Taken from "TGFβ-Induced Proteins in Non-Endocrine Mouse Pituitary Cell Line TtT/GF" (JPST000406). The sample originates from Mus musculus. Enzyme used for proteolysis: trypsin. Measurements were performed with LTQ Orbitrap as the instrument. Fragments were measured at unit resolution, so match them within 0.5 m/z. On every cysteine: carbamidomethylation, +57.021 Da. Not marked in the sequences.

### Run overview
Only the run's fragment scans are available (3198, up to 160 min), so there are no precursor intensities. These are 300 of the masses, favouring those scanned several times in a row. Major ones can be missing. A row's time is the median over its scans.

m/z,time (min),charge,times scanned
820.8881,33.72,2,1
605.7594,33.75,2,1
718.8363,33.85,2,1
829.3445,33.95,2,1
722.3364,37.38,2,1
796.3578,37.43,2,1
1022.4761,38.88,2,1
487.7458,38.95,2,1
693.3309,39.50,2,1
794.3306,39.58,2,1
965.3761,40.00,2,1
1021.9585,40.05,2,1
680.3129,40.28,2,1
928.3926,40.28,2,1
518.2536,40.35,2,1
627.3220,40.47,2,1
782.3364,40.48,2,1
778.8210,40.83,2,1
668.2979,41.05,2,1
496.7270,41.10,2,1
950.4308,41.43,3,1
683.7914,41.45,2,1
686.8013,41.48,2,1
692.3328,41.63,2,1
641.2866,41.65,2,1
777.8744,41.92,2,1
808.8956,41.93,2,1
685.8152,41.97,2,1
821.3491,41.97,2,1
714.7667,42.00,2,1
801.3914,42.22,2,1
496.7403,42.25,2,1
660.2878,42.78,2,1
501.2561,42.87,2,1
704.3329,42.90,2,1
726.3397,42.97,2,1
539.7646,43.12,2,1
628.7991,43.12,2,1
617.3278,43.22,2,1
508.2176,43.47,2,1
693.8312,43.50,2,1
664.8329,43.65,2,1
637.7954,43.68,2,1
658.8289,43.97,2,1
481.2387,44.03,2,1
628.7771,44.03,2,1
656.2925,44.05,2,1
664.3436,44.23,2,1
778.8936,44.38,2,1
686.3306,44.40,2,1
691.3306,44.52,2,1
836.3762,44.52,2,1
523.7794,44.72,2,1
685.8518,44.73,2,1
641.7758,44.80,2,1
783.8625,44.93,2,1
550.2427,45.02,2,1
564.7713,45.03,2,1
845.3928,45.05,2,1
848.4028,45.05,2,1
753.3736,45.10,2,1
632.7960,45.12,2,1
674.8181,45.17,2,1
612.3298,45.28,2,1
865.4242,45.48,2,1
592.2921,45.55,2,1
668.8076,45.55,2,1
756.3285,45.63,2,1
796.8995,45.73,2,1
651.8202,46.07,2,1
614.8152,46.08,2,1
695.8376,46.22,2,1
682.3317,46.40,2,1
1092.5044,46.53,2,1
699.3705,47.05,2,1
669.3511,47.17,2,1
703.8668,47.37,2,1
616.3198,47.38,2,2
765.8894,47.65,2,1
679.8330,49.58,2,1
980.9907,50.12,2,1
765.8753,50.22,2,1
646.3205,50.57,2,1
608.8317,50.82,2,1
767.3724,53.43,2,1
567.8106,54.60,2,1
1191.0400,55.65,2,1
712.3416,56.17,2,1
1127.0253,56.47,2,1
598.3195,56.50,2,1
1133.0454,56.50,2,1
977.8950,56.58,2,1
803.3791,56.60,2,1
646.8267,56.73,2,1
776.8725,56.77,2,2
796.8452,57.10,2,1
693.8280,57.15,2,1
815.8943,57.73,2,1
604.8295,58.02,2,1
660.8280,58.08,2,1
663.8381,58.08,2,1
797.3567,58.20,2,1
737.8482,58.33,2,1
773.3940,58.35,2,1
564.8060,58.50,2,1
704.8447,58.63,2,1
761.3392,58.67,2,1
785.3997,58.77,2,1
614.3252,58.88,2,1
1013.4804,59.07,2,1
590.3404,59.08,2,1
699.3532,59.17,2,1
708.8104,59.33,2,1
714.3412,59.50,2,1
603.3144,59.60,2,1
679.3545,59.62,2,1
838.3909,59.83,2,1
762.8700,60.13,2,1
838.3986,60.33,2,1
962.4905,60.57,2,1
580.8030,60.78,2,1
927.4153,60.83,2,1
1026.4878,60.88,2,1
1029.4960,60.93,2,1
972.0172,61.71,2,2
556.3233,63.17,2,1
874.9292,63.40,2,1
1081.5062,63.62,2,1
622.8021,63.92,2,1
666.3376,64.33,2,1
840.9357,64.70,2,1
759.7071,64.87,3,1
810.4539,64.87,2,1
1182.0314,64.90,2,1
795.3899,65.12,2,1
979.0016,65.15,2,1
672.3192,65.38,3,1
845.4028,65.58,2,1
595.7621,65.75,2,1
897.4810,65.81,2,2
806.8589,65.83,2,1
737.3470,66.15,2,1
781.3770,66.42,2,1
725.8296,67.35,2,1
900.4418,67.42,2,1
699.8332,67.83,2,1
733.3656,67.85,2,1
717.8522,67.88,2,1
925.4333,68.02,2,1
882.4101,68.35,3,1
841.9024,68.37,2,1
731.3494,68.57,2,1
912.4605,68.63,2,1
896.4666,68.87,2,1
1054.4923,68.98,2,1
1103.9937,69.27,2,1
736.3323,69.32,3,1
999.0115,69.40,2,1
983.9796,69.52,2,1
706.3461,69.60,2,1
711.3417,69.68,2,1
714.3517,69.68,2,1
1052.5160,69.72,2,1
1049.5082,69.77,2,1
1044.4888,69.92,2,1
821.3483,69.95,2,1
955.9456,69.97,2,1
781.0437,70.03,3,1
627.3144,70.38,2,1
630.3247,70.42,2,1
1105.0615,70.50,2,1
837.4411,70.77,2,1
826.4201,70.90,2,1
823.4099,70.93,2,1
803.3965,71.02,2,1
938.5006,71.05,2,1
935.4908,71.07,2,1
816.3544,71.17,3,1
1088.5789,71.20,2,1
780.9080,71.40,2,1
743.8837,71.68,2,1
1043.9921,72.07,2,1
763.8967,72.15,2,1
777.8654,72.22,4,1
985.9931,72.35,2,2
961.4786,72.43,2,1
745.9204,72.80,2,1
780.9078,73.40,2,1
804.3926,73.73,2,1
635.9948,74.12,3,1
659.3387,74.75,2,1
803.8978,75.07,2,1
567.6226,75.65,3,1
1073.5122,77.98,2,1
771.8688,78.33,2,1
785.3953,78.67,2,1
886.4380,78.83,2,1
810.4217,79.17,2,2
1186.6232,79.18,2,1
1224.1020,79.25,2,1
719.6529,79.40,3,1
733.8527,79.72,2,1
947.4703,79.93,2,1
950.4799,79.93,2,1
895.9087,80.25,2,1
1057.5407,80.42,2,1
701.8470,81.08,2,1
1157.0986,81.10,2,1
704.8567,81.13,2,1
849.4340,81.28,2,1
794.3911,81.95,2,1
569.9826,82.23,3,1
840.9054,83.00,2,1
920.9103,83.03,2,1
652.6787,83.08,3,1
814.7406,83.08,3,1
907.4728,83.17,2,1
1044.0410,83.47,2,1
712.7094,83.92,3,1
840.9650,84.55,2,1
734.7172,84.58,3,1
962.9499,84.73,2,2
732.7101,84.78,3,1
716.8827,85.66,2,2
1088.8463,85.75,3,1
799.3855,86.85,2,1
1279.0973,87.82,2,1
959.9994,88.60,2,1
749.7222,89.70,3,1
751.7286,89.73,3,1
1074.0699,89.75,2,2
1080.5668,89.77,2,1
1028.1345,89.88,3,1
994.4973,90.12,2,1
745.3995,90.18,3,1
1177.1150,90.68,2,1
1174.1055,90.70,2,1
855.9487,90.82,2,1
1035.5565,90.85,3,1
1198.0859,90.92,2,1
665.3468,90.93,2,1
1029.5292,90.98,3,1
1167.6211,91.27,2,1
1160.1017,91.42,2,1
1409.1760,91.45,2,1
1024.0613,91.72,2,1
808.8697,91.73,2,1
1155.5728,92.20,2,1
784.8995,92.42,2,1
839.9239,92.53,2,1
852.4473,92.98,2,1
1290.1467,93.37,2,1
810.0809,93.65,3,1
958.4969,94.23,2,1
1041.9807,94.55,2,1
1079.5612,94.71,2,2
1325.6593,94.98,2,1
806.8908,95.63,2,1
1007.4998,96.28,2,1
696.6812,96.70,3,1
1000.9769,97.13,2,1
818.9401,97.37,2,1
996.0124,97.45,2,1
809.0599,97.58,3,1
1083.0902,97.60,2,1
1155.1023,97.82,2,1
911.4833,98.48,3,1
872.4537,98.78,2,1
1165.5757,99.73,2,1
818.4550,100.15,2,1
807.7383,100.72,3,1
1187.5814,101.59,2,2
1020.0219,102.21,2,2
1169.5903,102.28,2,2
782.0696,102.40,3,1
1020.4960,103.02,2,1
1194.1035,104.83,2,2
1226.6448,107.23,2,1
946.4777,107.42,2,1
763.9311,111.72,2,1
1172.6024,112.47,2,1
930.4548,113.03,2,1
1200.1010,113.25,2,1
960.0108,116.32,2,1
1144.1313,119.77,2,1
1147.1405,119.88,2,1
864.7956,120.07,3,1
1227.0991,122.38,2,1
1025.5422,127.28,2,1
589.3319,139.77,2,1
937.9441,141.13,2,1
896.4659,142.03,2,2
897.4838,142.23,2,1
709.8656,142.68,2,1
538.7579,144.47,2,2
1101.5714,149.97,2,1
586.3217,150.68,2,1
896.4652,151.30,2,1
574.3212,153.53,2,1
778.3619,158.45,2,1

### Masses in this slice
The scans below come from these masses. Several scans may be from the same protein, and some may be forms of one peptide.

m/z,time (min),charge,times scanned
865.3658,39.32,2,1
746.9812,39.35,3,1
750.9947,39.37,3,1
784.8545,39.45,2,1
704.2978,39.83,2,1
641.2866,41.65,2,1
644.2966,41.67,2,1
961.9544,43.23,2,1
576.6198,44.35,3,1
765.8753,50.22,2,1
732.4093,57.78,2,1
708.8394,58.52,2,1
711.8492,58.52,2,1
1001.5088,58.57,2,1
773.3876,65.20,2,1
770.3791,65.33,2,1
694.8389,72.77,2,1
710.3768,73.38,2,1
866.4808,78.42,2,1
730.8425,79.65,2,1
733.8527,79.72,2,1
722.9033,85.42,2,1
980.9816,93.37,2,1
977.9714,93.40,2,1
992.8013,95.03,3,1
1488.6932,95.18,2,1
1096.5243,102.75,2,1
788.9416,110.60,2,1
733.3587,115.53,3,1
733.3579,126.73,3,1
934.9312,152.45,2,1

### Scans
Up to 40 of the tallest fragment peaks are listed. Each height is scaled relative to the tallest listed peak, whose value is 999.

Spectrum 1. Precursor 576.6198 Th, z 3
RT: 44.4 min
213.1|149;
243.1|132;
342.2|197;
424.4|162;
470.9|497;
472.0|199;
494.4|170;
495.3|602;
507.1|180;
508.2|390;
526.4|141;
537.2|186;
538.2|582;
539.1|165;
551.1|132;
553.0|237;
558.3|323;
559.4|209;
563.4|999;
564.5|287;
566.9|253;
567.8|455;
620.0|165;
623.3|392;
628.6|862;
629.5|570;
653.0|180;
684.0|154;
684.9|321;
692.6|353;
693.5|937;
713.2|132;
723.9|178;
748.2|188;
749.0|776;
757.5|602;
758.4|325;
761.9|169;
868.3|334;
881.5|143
Peptide matches:
1. DPEEIEK[Label:13C(6)]EEQAAAEK[Label:13C(6)] (almost certain, 99%)
Peak labels: 213.1 is b2, 342.2 is b3, 424.4 is b7^2+ or y4, 495.3 is y5, 508.2 is y9^2+, 623.3 is y6, 653.0 is b11^2+, 713.2 is b6, 723.9 is b13^2+, 881.5 is y8

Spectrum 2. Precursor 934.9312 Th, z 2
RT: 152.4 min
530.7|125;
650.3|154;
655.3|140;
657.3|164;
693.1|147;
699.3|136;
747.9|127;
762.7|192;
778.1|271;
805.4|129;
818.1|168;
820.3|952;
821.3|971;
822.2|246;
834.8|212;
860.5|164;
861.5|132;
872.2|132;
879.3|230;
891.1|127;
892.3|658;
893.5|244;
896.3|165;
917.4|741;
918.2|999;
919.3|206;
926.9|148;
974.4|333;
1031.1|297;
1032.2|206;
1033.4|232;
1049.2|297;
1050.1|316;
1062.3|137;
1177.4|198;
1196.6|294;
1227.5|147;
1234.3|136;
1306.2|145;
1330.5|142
Peptide matches: unassigned

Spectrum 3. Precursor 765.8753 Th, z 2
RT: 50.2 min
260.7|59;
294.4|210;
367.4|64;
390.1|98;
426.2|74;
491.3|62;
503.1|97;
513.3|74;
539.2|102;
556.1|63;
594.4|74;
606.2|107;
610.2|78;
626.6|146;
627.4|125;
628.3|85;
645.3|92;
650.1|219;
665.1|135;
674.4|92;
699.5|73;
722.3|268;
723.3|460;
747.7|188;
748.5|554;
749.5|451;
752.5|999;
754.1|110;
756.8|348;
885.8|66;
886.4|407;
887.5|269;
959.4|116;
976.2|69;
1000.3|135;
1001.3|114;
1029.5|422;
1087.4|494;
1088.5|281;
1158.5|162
Peptide matches:
1. DGSLASNPYSGDLTK[Label:13C(6)] (almost certain, 99%)
Peak labels: 367.4 is y3, 426.2 is b5-18, 503.1 is a6, 513.3 is b6-18, 539.2 is y5, 645.3 is b7, 699.5 is y14-18^2+, 756.8 is precursor-18^2+, 886.4 is y8, 887.5 is y8 isotope, 1000.3 is y9, 1087.4 is y10, 1088.5 is y10 isotope, 1158.5 is y11

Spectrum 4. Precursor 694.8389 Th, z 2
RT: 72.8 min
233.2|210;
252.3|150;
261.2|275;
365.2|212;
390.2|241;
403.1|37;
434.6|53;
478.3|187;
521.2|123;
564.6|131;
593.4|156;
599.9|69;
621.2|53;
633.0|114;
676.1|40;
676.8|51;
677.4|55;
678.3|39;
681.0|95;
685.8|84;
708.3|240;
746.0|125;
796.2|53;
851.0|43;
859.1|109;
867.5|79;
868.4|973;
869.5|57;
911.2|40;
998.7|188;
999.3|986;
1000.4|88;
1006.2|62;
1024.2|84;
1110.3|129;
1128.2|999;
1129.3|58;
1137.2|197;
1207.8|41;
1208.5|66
Peptide matches:
1. FLEMCDDLLAR[Label:13C(6)] (almost certain, 99%)
Peak labels: 233.2 is a2, 252.3 is y2, 261.2 is b2, 365.2 is y3, 390.2 is b3, 434.6 is y7^2+, 478.3 is y4, 521.2 is b4, 564.6 is y9^2+, 593.4 is y5, 621.2 is y10^2+, 681.0 is b5, 685.8 is precursor-18^2+, 708.3 is y6, 796.2 is b6, 868.4 is y7, 869.5 is y7 isotope, 911.2 is b7, 999.3 is y8, 1000.4 is y8 isotope, 1006.2 is b8-18, 1024.2 is b8, 1110.3 is y9-18, 1128.2 is y9, 1129.3 is y9 isotope, 1137.2 is b9, 1208.5 is b10

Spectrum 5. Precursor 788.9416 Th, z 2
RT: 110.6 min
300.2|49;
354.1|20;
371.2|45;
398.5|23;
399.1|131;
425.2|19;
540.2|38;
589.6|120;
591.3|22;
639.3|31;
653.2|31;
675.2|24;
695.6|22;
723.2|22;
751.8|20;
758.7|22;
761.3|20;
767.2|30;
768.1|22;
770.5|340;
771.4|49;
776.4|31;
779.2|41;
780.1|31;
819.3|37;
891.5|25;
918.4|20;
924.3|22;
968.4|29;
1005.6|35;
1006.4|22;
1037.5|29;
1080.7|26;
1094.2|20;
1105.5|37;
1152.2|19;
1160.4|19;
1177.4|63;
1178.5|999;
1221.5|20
Peptide matches:
1. GELVPLDTVLDMLR[Label:13C(6)] (almost certain, 99%)
Peak labels: 371.2 is a4, 399.1 is b4, 425.2 is y3, 540.2 is y4, 589.6 is y10^2+, 591.3 is b6-18, 639.3 is y11^2+, 653.2 is y5, 924.3 is b9, 968.4 is y8, 1037.5 is b10, 1178.5 is y10

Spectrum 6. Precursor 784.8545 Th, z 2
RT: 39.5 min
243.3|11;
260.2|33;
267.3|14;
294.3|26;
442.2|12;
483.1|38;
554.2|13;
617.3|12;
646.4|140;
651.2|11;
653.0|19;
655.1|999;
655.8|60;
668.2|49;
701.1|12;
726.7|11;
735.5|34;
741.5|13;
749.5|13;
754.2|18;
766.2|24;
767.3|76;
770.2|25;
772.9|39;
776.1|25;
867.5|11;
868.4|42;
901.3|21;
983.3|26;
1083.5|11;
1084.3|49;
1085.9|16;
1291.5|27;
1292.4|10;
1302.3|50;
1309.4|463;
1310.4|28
Peptide matches:
1. VCPQTDAENATDNK[Label:13C(6)] (almost certain, 99%)
Peak labels: 260.2 is b2, 483.1 is y4, 554.2 is y5, 646.4 is y12-18^2+, 655.1 is y12^2+, 668.2 is y6, 735.5 is y13^2+, 754.2 is b7-18, 868.4 is y8, 901.3 is b8, 983.3 is y9, 1084.3 is y10, 1291.5 is y12-18, 1302.3 is b12, 1309.4 is y12, 1310.4 is y12 isotope

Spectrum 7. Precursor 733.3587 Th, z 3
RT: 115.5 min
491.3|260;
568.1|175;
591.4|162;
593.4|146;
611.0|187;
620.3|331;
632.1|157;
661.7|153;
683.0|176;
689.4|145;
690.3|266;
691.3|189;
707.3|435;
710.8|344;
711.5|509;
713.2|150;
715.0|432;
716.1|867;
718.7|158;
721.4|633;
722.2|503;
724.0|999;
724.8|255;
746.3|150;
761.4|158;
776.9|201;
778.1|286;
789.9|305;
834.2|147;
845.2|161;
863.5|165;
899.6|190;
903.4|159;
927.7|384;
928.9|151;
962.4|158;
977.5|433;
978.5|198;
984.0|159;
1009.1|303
Peptide matches:
1. AGYTDQVVIGMDVAASEFYR[Label:13C(6)] (highly likely, 90%)
Peak labels: 491.3 is y3, 620.3 is y4, 683.0 is y12^2+, 690.3 is y5-17, 707.3 is y5, 710.8 is b14^2+, 746.3 is b15^2+, 761.4 is y6-17, 789.9 is b16^2+, 834.2 is b8, 903.4 is y16^2+, 927.7 is b18^2+

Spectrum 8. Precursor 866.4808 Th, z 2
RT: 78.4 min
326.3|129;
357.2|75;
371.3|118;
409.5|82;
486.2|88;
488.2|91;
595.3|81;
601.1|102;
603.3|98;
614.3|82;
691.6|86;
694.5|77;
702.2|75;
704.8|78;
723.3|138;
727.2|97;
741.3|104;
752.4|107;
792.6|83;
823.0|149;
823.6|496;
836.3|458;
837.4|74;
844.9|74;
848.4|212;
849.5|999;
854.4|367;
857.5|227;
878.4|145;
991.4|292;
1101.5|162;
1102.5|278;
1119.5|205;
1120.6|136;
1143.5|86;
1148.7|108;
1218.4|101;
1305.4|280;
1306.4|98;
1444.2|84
Peptide matches:
1. TPDLSVQLPSADLELK[Label:13C(6)] (highly likely, 90%)
Peak labels: 486.2 is a5, 595.3 is b6-18, 694.5 is y6, 723.3 is b7-18, 741.3 is b7, 836.3 is b8-18, 854.4 is b8, 857.5 is precursor-18^2+, 878.4 is y8, 991.4 is y9, 1101.5 is y10-18, 1102.5 is y10-17, 1119.5 is y10, 1120.6 is y10 isotope, 1218.4 is y11, 1305.4 is y12, 1306.4 is y12 isotope

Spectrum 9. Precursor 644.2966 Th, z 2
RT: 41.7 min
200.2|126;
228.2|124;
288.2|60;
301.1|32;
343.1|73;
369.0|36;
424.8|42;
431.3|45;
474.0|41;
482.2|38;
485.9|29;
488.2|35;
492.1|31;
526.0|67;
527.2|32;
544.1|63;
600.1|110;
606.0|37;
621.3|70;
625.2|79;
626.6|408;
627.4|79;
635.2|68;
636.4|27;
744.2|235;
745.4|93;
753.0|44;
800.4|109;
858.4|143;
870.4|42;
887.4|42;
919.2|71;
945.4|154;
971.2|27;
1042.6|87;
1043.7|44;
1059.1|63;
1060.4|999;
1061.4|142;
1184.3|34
Peptide matches:
1. NIDSNPYDTDK[Label:13C(6)] (almost certain, 99%)
Peak labels: 200.2 is a2, 228.2 is b2, 343.1 is b3, 369.0 is y3, 526.0 is b5-18, 544.1 is b5, 635.2 is precursor-18^2+, 744.2 is y6, 858.4 is y7, 919.2 is b8, 945.4 is y8, 1060.4 is y9, 1061.4 is y9 isotope

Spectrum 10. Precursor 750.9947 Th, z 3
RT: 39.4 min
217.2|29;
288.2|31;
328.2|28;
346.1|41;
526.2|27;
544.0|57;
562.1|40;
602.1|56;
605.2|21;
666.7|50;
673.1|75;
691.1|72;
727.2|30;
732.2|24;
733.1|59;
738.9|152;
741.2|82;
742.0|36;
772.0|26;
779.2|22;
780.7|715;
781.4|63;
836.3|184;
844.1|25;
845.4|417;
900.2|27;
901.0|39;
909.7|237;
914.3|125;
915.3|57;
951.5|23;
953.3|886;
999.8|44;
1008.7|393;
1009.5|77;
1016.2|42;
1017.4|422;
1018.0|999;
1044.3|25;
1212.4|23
Peptide matches:
1. SEESEEPMETDQNAK[Label:13C(6)]EEEK[Label:13C(6)] (highly likely, 90%)
Peak labels: 328.2 is b3-18, 346.1 is b3, 544.0 is b5-18, 562.1 is b5, 666.7 is y11^2+, 691.1 is b6, 732.2 is y12^2+, 780.7 is y13^2+, 836.3 is y14-18^2+, 845.4 is y14^2+, 909.7 is y15^2+, 953.3 is y16^2+, 1018.0 is y17^2+

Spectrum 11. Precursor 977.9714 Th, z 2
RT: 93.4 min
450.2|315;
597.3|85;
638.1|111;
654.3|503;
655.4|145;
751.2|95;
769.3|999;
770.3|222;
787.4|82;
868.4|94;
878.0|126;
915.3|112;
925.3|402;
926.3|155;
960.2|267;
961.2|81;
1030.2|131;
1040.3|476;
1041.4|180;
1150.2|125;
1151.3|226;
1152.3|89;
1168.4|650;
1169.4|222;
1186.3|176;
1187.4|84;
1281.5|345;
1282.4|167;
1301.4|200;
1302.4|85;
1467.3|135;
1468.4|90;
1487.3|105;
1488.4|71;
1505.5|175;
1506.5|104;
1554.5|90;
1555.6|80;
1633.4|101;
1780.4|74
Peptide matches:
1. EALSSWLQDGVDGFQFR (almost certain, 99%)
Peak labels: 450.2 is y3, 597.3 is y4, 654.3 is y5, 655.4 is y5 isotope, 751.2 is y6-18, 769.3 is y6, 770.3 is y6 isotope, 787.4 is b7, 868.4 is y7, 878.0 is y15^2+, 915.3 is b8, 925.3 is y8, 926.3 is y8 isotope, 1030.2 is b9, 1040.3 is y9, 1041.4 is y9 isotope, 1151.3 is y10-17, 1152.3 is y10-17 isotope, 1168.4 is y10, 1186.3 is b11, 1187.4 is b11 isotope, 1281.5 is y11, 1282.4 is y11 isotope, 1301.4 is b12, 1302.4 is b12 isotope, 1467.3 is y12, 1468.4 is y12 isotope, 1505.5 is b14, 1506.5 is b14 isotope, 1554.5 is y13, 1555.6 is y13 isotope, 1633.4 is b15, 1780.4 is b16

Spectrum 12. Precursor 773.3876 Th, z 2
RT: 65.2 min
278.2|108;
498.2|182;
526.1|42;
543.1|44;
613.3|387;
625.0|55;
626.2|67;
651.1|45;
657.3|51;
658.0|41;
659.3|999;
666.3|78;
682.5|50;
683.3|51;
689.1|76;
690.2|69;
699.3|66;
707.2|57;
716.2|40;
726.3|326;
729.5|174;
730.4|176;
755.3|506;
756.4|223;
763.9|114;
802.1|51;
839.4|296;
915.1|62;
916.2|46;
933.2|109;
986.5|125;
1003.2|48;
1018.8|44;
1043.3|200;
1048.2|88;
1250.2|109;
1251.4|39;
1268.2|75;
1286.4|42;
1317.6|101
Peptide matches:
1. VDSSNGFLIDGYPR[Label:13C(6)] (almost certain, 99%)
Peak labels: 278.2 is y2, 498.2 is y4, 543.1 is b6-17, 613.3 is y5, 657.3 is y12-18^2+, 666.3 is y12^2+, 689.1 is b7-18, 707.2 is b7, 726.3 is y6, 763.9 is precursor-18^2+, 802.1 is b8-18, 839.4 is y7, 933.2 is b9, 986.5 is y8, 1043.3 is y9, 1048.2 is b10

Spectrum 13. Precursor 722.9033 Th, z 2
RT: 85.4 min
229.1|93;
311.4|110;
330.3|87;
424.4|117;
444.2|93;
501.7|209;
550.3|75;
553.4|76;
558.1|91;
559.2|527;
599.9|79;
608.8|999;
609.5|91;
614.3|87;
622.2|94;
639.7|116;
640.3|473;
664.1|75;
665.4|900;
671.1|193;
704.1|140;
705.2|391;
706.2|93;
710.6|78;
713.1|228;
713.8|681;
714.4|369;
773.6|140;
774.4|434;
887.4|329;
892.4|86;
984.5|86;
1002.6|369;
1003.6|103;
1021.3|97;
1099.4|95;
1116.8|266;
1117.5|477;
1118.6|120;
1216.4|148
Peptide matches:
1. DLVDDLK[Label:13C(6)]SELTGK[Label:13C(6)] (almost certain, 99%)
Peak labels: 229.1 is b2, 424.4 is y4, 444.2 is y8^2+, 501.7 is y9^2+, 550.3 is y10-18^2+, 553.4 is y5, 558.1 is b5, 559.2 is y10^2+, 599.9 is y11-18^2+, 608.8 is y11^2+, 622.2 is y6-18, 640.3 is y6, 665.4 is y12^2+, 671.1 is b6, 713.8 is precursor-18^2+, 774.4 is y7, 887.4 is y8, 892.4 is b8, 984.5 is y9-18, 1002.6 is y9, 1003.6 is y9 isotope, 1021.3 is b9, 1099.4 is y10-18, 1117.5 is y10, 1118.6 is y10 isotope, 1216.4 is y11

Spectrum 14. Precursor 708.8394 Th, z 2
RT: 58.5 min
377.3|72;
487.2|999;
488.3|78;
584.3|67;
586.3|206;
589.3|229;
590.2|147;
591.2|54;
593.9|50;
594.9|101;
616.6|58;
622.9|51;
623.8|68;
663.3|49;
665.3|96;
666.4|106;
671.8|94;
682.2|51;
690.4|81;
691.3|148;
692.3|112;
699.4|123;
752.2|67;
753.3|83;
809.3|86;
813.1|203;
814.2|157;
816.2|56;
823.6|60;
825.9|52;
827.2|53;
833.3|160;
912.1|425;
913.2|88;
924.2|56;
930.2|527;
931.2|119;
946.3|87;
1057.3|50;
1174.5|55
Peptide matches:
1. ETEGWDIVPENK (almost certain, 99%)
Peak labels: 487.2 is y4, 488.3 is y4 isotope, 586.3 is y5, 593.9 is y10^2+, 682.2 is y6-17, 699.4 is y6, 930.2 is b8, 931.2 is b8 isotope, 1057.3 is y9

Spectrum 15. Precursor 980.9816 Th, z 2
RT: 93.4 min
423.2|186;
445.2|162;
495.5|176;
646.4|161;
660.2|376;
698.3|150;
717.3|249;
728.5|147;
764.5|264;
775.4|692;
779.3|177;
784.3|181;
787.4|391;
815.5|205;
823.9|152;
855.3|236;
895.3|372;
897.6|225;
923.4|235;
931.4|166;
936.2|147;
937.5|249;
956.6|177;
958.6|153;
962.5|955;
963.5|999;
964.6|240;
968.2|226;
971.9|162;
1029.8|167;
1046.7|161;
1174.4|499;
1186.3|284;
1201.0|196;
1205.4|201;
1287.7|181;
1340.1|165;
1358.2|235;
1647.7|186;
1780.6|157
Compared with scan 11, the neutral mass is about 6.02 Da heavier. The peaks in common include that scan's b7, b11 and b16. Moved by the same mass: that scan's y5 to 660.2, y6 to 775.4, y8 to 931.4, y10 to 1174.4, y11 to 1287.7.
Peptide matches:
1. EALSSWLQDGVDGFQFR[Label:13C(6)] (almost certain, 99%)
Peak labels: 646.4 is a6, 660.2 is y5, 728.5 is y12-18^2+, 775.4 is y6, 787.4 is b7, 815.5 is y14-18^2+, 931.4 is y8, 971.9 is precursor-18^2+, 1174.4 is y10, 1186.3 is b11, 1287.7 is y11, 1647.7 is y14, 1780.6 is b16

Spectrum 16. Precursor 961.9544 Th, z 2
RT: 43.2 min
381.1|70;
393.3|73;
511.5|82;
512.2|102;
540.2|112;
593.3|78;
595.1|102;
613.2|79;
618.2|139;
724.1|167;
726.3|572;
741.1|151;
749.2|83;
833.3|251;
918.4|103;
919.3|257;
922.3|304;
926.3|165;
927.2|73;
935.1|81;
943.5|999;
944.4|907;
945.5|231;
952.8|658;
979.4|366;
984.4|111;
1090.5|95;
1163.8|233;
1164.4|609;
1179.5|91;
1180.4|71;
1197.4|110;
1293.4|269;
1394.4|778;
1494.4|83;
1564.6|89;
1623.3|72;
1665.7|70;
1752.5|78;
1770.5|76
Peptide matches:
1. QETGITEGQGPVGEEEEK[Label:13C(6)] (almost certain, 99%)
Peak labels: 393.3 is y3-18, 512.2 is b5-17, 540.2 is y4, 613.2 is b6-17, 726.3 is y6, 741.1 is b7-18, 833.3 is y16^2+, 922.3 is y8, 926.3 is b9-18, 952.8 is precursor-18^2+, 979.4 is y9, 984.4 is b10-17, 1090.5 is y10-17, 1164.4 is y11, 1179.5 is b12-18, 1197.4 is b12, 1293.4 is y12, 1394.4 is y13, 1494.4 is b15-18, 1564.6 is y15, 1623.3 is b16-18, 1665.7 is y16, 1752.5 is b17-18, 1770.5 is b17

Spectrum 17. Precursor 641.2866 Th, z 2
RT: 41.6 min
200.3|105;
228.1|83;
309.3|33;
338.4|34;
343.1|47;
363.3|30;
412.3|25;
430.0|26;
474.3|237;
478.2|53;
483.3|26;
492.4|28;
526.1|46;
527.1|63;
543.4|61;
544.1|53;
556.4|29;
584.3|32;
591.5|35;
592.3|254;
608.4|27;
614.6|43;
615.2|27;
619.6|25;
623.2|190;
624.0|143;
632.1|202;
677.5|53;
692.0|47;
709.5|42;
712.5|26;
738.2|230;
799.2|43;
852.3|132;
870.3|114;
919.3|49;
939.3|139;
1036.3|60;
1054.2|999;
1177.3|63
Against scan 9, this peptide measures about 6.02 Da lighter. The peaks in common include that scan's b2, b3, b5 and b8. Shifted by that mass: that scan's y3 to 363.3, y6 to 738.2, y7 to 852.3, y8 to 939.3, y9 to 1054.2.
Peptide matches:
1. NIDSNPYDTDK (almost certain, 99%)
Peak labels: 228.1 is b2, 343.1 is b3, 363.3 is y3, 430.0 is b4, 478.2 is y4, 526.1 is b5-18, 527.1 is b5-17, 544.1 is b5, 584.3 is y10^2+, 623.2 is b6-18 or y5-18, 632.1 is precursor-18^2+, 738.2 is y6, 852.3 is y7, 919.3 is b8, 939.3 is y8, 1036.3 is y9-18, 1054.2 is y9

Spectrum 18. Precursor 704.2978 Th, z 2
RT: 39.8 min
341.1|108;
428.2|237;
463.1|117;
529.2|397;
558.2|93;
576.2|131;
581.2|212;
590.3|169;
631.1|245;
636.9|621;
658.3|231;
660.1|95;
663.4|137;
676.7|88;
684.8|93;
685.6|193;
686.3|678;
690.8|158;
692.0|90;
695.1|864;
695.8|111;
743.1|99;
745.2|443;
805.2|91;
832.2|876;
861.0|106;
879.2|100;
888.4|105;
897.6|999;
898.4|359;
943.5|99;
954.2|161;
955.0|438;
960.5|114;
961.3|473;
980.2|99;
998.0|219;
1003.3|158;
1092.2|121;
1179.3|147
Peptide matches:
1. LDSMESSETSCR[Label:13C(6)] (almost certain, 99%)
Peak labels: 341.1 is y2, 428.2 is y3, 529.2 is y4, 558.2 is b5-18, 576.2 is b5, 590.3 is y10^2+, 658.3 is y5, 663.4 is b6, 695.1 is precursor-18^2+, 745.2 is y6, 832.2 is y7, 879.2 is b8, 961.3 is y8, 980.2 is b9, 1092.2 is y9, 1179.3 is y10

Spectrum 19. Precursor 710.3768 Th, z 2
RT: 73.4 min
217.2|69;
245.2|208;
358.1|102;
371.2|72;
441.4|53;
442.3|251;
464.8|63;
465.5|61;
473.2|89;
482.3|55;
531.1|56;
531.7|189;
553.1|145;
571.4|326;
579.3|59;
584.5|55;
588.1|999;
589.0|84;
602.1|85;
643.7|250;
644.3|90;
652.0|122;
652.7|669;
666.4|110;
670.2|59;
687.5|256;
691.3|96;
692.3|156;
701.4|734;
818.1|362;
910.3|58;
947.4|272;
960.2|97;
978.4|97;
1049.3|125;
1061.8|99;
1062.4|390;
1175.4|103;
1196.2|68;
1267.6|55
Peptide matches:
1. DELDELK[Label:13C(6)]EAFAK[Label:13C(6)] (almost certain, 99%)
Peak labels: 217.2 is a2, 245.2 is b2, 358.1 is b3, 371.2 is y3, 442.3 is y4, 473.2 is b4, 531.7 is y9^2+, 553.1 is y5-18, 571.4 is y5, 579.3 is y10-18^2+, 588.1 is y10^2+, 602.1 is b5, 652.7 is y11^2+, 701.4 is precursor-18^2+, 818.1 is y7, 947.4 is y8, 960.2 is b8-18, 978.4 is b8, 1049.3 is b9, 1062.4 is y9, 1175.4 is y10, 1267.6 is b11

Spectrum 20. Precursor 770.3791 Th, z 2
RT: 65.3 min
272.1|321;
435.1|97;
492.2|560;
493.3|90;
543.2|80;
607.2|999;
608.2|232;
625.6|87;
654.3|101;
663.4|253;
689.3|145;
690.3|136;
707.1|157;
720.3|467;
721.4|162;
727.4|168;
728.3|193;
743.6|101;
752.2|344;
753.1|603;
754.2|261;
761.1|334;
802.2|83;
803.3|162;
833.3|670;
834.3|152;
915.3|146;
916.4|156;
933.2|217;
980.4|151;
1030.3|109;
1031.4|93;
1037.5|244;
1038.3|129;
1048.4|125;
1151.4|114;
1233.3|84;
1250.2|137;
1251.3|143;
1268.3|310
Relative to scan 12, the neutral mass is about 6.02 Da lighter. Recurring here: scan 12's b7, b9 and b10. Shifted by that mass: scan 12's y2 to 272.1, y4 to 492.2, y5 to 607.2, y6 to 720.3, y7 to 833.3.
Peptide matches:
1. VDSSNGFLIDGYPR (almost certain, 99%)
Peak labels: 272.1 is y2, 435.1 is y3, 492.2 is y4, 493.3 is y4 isotope, 543.2 is b6-17, 607.2 is y5, 608.2 is y5 isotope, 663.4 is y12^2+, 689.3 is b7-18, 707.1 is b7, 720.3 is y6, 721.4 is y6 isotope, 761.1 is precursor-18^2+, 802.2 is b8-18, 803.3 is b8-17, 833.3 is y7, 834.3 is y7 isotope, 915.3 is b9-18, 916.4 is b9-17, 933.2 is b9, 980.4 is y8, 1030.3 is b10-18, 1037.5 is y9, 1038.3 is y9 isotope, 1048.4 is b10, 1151.4 is y10, 1251.3 is b12-17, 1268.3 is b12

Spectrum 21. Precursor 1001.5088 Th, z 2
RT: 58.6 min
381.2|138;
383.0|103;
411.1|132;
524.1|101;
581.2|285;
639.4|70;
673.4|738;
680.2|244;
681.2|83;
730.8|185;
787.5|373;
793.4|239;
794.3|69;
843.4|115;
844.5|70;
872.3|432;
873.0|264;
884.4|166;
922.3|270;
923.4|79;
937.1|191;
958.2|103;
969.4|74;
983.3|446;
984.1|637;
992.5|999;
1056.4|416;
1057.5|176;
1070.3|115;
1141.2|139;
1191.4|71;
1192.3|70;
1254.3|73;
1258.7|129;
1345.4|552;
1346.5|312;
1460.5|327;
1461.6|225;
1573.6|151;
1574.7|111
Peptide matches:
1. EEGIIDSSDK[Label:13C(6)]EIVAEAER[Label:13C(6)] (almost certain, 99%)
Peak labels: 381.2 is y3, 411.1 is b4-18, 524.1 is b5-18, 581.2 is y5, 639.4 is b6-18, 673.4 is y12^2+, 680.2 is y6, 681.2 is y6 isotope, 730.8 is y13^2+, 787.5 is y14^2+, 793.4 is y7, 794.3 is y7 isotope, 872.3 is y16^2+, 922.3 is y8, 923.4 is y8 isotope, 937.1 is y17^2+, 992.5 is precursor-18^2+, 1056.4 is y9, 1057.5 is y9 isotope, 1191.4 is b11-18, 1258.7 is y11, 1345.4 is y12, 1346.5 is y12 isotope, 1460.5 is y13, 1461.6 is y13 isotope, 1573.6 is y14, 1574.7 is y14 isotope

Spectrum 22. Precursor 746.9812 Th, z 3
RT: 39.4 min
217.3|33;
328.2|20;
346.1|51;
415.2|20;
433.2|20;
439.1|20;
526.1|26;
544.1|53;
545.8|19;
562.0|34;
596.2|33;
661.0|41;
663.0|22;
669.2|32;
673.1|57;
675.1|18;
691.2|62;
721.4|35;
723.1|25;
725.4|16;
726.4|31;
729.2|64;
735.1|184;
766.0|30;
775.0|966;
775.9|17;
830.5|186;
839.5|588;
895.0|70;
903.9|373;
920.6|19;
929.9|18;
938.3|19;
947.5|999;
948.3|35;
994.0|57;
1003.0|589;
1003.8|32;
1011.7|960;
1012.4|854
Compared with scan 10, this peptide measures about 12.04 Da lighter. Shared peaks include that scan's b3, b5 and b6. Moved by the same mass, divided by the ion's charge: scan 10's y11^2+ to 661.0, y12^2+ to 726.4, y13^2+ to 775.0, y14^2+ to 839.5, y15^2+ to 903.9.
Peptide matches:
1. SEESEEPMETDQNAKEEEK (almost certain, 99%)
Peak labels: 328.2 is b3-18, 346.1 is b3, 544.1 is b5-18, 562.0 is b5, 596.2 is y10^2+, 661.0 is y11^2+, 691.2 is b6, 726.4 is y12^2+, 766.0 is y13-18^2+, 775.0 is y13^2+, 830.5 is y14-18^2+ or y7-17, 839.5 is y14^2+, 895.0 is y15-18^2+, 903.9 is y15^2+, 947.5 is y16^2+, 1003.0 is y17-18^2+, 1011.7 is y17^2+

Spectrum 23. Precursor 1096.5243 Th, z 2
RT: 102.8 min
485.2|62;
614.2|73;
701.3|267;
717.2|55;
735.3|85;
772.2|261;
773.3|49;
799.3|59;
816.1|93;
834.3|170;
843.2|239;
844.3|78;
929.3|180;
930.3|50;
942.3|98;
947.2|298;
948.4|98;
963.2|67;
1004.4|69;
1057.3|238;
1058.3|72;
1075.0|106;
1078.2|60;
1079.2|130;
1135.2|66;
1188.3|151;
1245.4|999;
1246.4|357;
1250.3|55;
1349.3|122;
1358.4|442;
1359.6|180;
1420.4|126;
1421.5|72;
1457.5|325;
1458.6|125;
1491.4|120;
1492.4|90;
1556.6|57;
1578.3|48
Compared with scan 7, the neutral mass is about 6.02 Da lighter. The peaks in common include that scan's b8. Shifted by that mass: that scan's y3 to 485.2, y4 to 614.2, y5 to 701.3.
Peptide matches:
1. AGYTDQVVIGMDVAASEFYR (almost certain, 99%)
Peak labels: 485.2 is y3, 614.2 is y4, 701.3 is y5, 717.2 is b7-18, 735.3 is b7, 772.2 is y6, 773.3 is y6 isotope, 816.1 is b8-18, 834.3 is b8, 843.2 is y7, 844.3 is y7 isotope, 929.3 is b9-18, 942.3 is y8, 947.2 is b9, 948.4 is b9 isotope, 1004.4 is b10, 1057.3 is y9, 1058.3 is y9 isotope, 1135.2 is b11, 1188.3 is y10, 1245.4 is y11, 1246.4 is y11 isotope, 1250.3 is b12, 1349.3 is b13, 1358.4 is y12, 1359.6 is y12 isotope, 1420.4 is b14, 1421.5 is b14 isotope, 1457.5 is y13, 1458.6 is y13 isotope, 1491.4 is b15, 1492.4 is b15 isotope, 1556.6 is y14, 1578.3 is b16

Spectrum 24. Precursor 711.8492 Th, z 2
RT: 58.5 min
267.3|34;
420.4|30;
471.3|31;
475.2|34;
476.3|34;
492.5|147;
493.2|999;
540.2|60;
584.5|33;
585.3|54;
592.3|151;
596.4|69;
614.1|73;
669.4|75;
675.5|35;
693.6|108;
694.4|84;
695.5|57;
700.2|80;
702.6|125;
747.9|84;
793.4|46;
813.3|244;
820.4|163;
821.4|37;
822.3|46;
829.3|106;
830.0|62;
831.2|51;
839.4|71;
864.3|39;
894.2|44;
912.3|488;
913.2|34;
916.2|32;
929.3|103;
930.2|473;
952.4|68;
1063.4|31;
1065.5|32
Relative to scan 14, this peptide measures about 6.02 Da heavier. Recurring here: scan 14's b8. Shifted by that mass: that scan's y4 to 493.2, y5 to 592.3, y9 to 1063.4.
Peptide matches:
1. ETEGWDIVPENK[Label:13C(6)] (almost certain, 99%)
Peak labels: 475.2 is y4-18, 493.2 is y4, 585.3 is b5-18, 592.3 is y5, 700.2 is b6-18, 702.6 is precursor-18^2+, 813.3 is b7-18, 820.4 is y7, 821.4 is y7 isotope, 912.3 is b8-18, 913.2 is b8-18 isotope, 930.2 is b8, 1063.4 is y9

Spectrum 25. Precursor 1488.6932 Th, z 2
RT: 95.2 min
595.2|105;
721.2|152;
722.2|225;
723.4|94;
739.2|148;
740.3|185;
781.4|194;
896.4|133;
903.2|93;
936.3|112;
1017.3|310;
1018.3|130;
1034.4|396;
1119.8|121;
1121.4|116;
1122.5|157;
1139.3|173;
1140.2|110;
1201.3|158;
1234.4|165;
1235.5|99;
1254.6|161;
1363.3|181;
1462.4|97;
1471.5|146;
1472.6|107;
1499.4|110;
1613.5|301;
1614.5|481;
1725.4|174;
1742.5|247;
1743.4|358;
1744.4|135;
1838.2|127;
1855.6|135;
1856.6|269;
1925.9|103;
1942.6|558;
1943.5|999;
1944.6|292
Peptide matches:
1. SFVQNYPVVSIEDPFDQDDWGAWQK[Label:13C(6)] (highly likely, 90%)
Peak labels: 595.2 is y5, 721.2 is b6-18, 722.2 is b6-17, 723.4 is b6-17 isotope, 739.2 is b6, 781.4 is y6, 896.4 is y7, 1017.3 is b9-17, 1018.3 is b9-17 isotope, 1034.4 is b9, 1119.8 is y19^2+, 1121.4 is b10, 1139.3 is y9, 1140.2 is y9 isotope, 1201.3 is y20^2+, 1234.4 is b11, 1235.5 is b11 isotope, 1254.6 is y10, 1613.5 is y13, 1742.5 is y14, 1855.6 is y15, 1942.6 is y16

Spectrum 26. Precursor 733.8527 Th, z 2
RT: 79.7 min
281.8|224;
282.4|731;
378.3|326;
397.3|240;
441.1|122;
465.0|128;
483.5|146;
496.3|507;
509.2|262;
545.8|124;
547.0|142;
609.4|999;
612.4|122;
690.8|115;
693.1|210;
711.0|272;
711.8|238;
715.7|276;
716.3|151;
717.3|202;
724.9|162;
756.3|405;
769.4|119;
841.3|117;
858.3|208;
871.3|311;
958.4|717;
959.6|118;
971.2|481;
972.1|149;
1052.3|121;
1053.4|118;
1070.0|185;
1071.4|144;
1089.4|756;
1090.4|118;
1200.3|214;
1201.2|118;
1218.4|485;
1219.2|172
Peptide matches:
1. TFEMSDFIVDTR[Label:13C(6)] (almost certain, 99%)
Peak labels: 282.4 is y2, 378.3 is b3, 397.3 is y3, 496.3 is y4, 509.2 is b4, 609.4 is y5, 693.1 is b6-18, 724.9 is precursor-18^2+, 756.3 is y6, 858.3 is b7, 871.3 is y7, 958.4 is y8, 971.2 is b8, 972.1 is b8 isotope, 1052.3 is b9-18, 1071.4 is y9-18, 1089.4 is y9, 1090.4 is y9 isotope, 1218.4 is y10, 1219.2 is y10 isotope

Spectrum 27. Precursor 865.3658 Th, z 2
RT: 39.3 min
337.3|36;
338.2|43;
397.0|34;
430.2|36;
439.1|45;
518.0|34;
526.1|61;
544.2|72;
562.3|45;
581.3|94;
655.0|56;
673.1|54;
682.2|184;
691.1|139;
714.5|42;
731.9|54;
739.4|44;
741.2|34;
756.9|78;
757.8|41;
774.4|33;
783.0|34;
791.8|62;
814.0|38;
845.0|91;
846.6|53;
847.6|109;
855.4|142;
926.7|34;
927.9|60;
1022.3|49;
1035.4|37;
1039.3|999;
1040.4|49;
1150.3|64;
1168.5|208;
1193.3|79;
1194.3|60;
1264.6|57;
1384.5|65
Peptide matches:
1. SEESEEPMETDQNAK[Label:13C(6)] (almost certain, 99%)
Peak labels: 338.2 is y3, 544.2 is b5-18, 562.3 is b5, 581.3 is y5, 673.1 is b6-18, 682.2 is y6, 691.1 is b6, 1022.3 is y9-17, 1039.3 is y9, 1040.4 is y9 isotope, 1168.5 is y10, 1264.6 is b11, 1384.5 is y12

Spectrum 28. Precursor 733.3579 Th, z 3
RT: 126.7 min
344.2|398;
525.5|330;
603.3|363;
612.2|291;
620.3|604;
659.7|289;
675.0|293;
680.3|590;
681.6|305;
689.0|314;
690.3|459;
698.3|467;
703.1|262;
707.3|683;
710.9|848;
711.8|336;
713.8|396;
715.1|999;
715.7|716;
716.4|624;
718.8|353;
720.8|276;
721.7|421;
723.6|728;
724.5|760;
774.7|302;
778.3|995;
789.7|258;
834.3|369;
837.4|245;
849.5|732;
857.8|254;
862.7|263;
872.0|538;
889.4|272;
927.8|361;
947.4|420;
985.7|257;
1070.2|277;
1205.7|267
The same precursor as scan 7, but 11 min later. Shared peaks include that scan's b8, b14^2+, b16^2+, b18^2+, y4 and y5.
Peptide matches:
1. AGYTDQVVIGMDVAASEFYR[Label:13C(6)] (highly likely, 90%)
Peak labels: 344.2 is y2, 620.3 is y4, 707.3 is y5, 710.9 is b14^2+, 778.3 is y6, 789.7 is b16^2+, 834.3 is b8, 837.4 is y15-17^2+ or y15-18^2+, 849.5 is y7, 927.8 is b18^2+, 947.4 is b9

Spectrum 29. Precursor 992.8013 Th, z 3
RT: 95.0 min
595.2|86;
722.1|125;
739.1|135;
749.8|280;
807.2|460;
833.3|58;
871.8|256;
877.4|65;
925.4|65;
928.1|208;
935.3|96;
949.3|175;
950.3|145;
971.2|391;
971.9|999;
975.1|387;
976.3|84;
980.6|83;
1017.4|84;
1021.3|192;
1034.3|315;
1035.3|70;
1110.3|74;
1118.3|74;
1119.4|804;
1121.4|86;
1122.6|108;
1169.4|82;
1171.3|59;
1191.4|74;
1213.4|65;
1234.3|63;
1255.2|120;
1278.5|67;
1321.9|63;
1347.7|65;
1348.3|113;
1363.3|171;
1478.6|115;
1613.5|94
Same neutral mass as scan 25, at another charge and at about the same time. Recurring here: that scan's b6, b9, b10, y5, y13 and y19^2+.
Peptide matches:
1. SFVQNYPVVSIEDPFDQDDWGAWQK[Label:13C(6)] (highly likely, 90%)
Peak labels: 595.2 is y5, 722.1 is b6-17, 739.1 is b6, 749.8 is y12^2+, 807.2 is y13^2+, 871.8 is y14^2+, 928.1 is y15^2+, 935.3 is b8, 971.9 is y16^2+, 1017.4 is b9-17, 1021.3 is y17^2+, 1034.3 is b9, 1035.3 is b9 isotope, 1110.3 is y19-18^2+, 1119.4 is y19^2+, 1121.4 is b10, 1191.4 is b20^2+, 1255.2 is b22^2+, 1321.9 is y22^2+, 1348.3 is b23^2+, 1478.6 is b13, 1613.5 is y13

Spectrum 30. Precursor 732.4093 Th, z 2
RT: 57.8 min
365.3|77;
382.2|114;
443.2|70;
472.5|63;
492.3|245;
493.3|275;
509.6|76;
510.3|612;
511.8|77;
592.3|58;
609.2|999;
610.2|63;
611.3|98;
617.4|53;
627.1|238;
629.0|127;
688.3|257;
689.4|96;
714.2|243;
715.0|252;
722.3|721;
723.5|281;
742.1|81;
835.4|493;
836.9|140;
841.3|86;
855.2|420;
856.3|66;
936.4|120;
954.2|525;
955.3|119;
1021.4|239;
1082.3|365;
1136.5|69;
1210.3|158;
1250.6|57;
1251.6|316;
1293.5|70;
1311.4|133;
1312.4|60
Peptide matches:
1. VLDDGELLVQQTK[Label:13C(6)] (almost certain, 99%)
Peak labels: 382.2 is y3, 443.2 is b4, 510.3 is y4, 592.3 is y5-17, 609.2 is y5, 610.2 is y5 isotope, 629.0 is b6, 714.2 is a7, 722.3 is y6, 742.1 is b7, 835.4 is y7, 855.2 is b8, 856.3 is b8 isotope, 936.4 is b9-18, 954.2 is b9, 955.3 is b9 isotope, 1021.4 is y9, 1082.3 is b10, 1136.5 is y10, 1210.3 is b11, 1251.6 is y11, 1293.5 is b12-18, 1311.4 is b12, 1312.4 is b12 isotope

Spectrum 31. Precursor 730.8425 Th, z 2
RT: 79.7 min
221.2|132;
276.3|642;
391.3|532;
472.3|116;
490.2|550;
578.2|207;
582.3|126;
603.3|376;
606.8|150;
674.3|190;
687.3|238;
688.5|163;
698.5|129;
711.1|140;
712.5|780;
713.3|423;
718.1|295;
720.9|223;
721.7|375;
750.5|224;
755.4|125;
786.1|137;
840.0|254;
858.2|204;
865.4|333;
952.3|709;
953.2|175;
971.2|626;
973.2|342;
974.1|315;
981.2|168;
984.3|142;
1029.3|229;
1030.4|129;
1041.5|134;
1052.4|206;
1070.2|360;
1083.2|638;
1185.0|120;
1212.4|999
Compared with scan 26, the neutral mass is about 6.02 Da lighter. The peaks in common include scan 26's b7 and b8. Shifted by that mass: scan 26's y2 to 276.3, y3 to 391.3, y4 to 490.2, y5 to 603.3, y6 to 750.5.
Peptide matches:
1. TFEMSDFIVDTR (almost certain, 99%)
Peak labels: 221.2 is a2, 276.3 is y2, 391.3 is y3, 490.2 is y4, 578.2 is b5-18, 603.3 is y5, 606.8 is y10^2+, 711.1 is b6, 721.7 is precursor-18^2+, 750.5 is y6, 858.2 is b7, 865.4 is y7, 952.3 is y8, 971.2 is b8, 1052.4 is b9-18, 1070.2 is b9, 1083.2 is y9, 1212.4 is y10

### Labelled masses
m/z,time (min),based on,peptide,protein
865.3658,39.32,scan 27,SEESEEPMETDQNAK[Label:13C(6)],Hspa4
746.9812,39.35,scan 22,SEESEEPMETDQNAKEEEK,Hspa4
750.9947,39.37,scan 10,SEESEEPMETDQNAK[Label:13C(6)]EEEK[Label:13C(6)],Hspa4
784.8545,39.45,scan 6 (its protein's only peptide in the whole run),VCPQTDAENATDNK[Label:13C(6)],Kif21a (rests on one peptide)
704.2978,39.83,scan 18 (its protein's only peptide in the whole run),LDSMESSETSCR[Label:13C(6)],Prkab2 (rests on one peptide)
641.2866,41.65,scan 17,NIDSNPYDTDK,Nsf
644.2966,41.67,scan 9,NIDSNPYDTDK[Label:13C(6)],Nsf
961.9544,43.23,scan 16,QETGITEGQGPVGEEEEK[Label:13C(6)],Denr
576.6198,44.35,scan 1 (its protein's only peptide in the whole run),DPEEIEK[Label:13C(6)]EEQAAAEK[Label:13C(6)],Rpsa (rests on one peptide)
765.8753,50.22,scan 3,DGSLASNPYSGDLTK[Label:13C(6)],Ubap2l
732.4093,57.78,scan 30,VLDDGELLVQQTK[Label:13C(6)],Nsf
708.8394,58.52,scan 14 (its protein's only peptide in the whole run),ETEGWDIVPENK,Dnpep (rests on one peptide)
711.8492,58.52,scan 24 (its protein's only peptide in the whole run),ETEGWDIVPENK[Label:13C(6)],Dnpep (rests on one peptide)
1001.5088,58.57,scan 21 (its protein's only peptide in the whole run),EEGIIDSSDK[Label:13C(6)]EIVAEAER[Label:13C(6)],Eif5 (rests on one peptide)
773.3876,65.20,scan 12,VDSSNGFLIDGYPR[Label:13C(6)],Ak1
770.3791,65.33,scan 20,VDSSNGFLIDGYPR,Ak1
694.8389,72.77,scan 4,FLEMCDDLLAR[Label:13C(6)],Hspa4
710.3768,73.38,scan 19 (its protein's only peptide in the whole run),DELDELK[Label:13C(6)]EAFAK[Label:13C(6)],Pls3 (rests on one peptide)
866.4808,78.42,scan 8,TPDLSVQLPSADLELK[Label:13C(6)],Ahnak2
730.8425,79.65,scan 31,TFEMSDFIVDTR,Flnb
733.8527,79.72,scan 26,TFEMSDFIVDTR[Label:13C(6)],Flnb
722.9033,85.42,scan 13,DLVDDLK[Label:13C(6)]SELTGK[Label:13C(6)],Anxa5
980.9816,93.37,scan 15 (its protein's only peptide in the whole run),EALSSWLQDGVDGFQFR[Label:13C(6)],Slc3a2 (rests on one peptide)
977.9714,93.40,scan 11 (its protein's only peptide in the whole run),EALSSWLQDGVDGFQFR,Slc3a2 (rests on one peptide)
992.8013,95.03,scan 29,SFVQNYPVVSIEDPFDQDDWGAWQK[Label:13C(6)],Eno1
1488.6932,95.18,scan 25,SFVQNYPVVSIEDPFDQDDWGAWQK[Label:13C(6)],Eno1
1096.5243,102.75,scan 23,AGYTDQVVIGMDVAASEFYR,Eno1
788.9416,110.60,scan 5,GELVPLDTVLDMLR[Label:13C(6)],Ak1
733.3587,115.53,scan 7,AGYTDQVVIGMDVAASEFYR[Label:13C(6)],Eno1
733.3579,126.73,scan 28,AGYTDQVVIGMDVAASEFYR[Label:13C(6)],Eno1
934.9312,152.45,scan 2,unlabelled,-

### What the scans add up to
- Scans 4, 10, 22 and 27: 3 peptides of Heat shock 70 kDa protein 4 (Hspa4, Q61316). These scans cover residues 306-316 and 503-521 of its 841 residues.
- Scans 5, 12 and 20: 2 peptides of Adenylate kinase isoenzyme 1 (Ak1, Q9R0Y5). These scans cover residues 64-77 and 84-97 of its 194 residues.
- Scans 7, 23, 25, 28 and 29: 2 peptides of Alpha-enolase (Eno1, P17182). These scans cover residues 234-253 and 282-306 of its 434 residues.
- Scans 9, 17 and 30: 2 peptides of Vesicle-fusing ATPase (Nsf, P46460). These scans cover residues 106-116 and 517-529 of its 744 residues.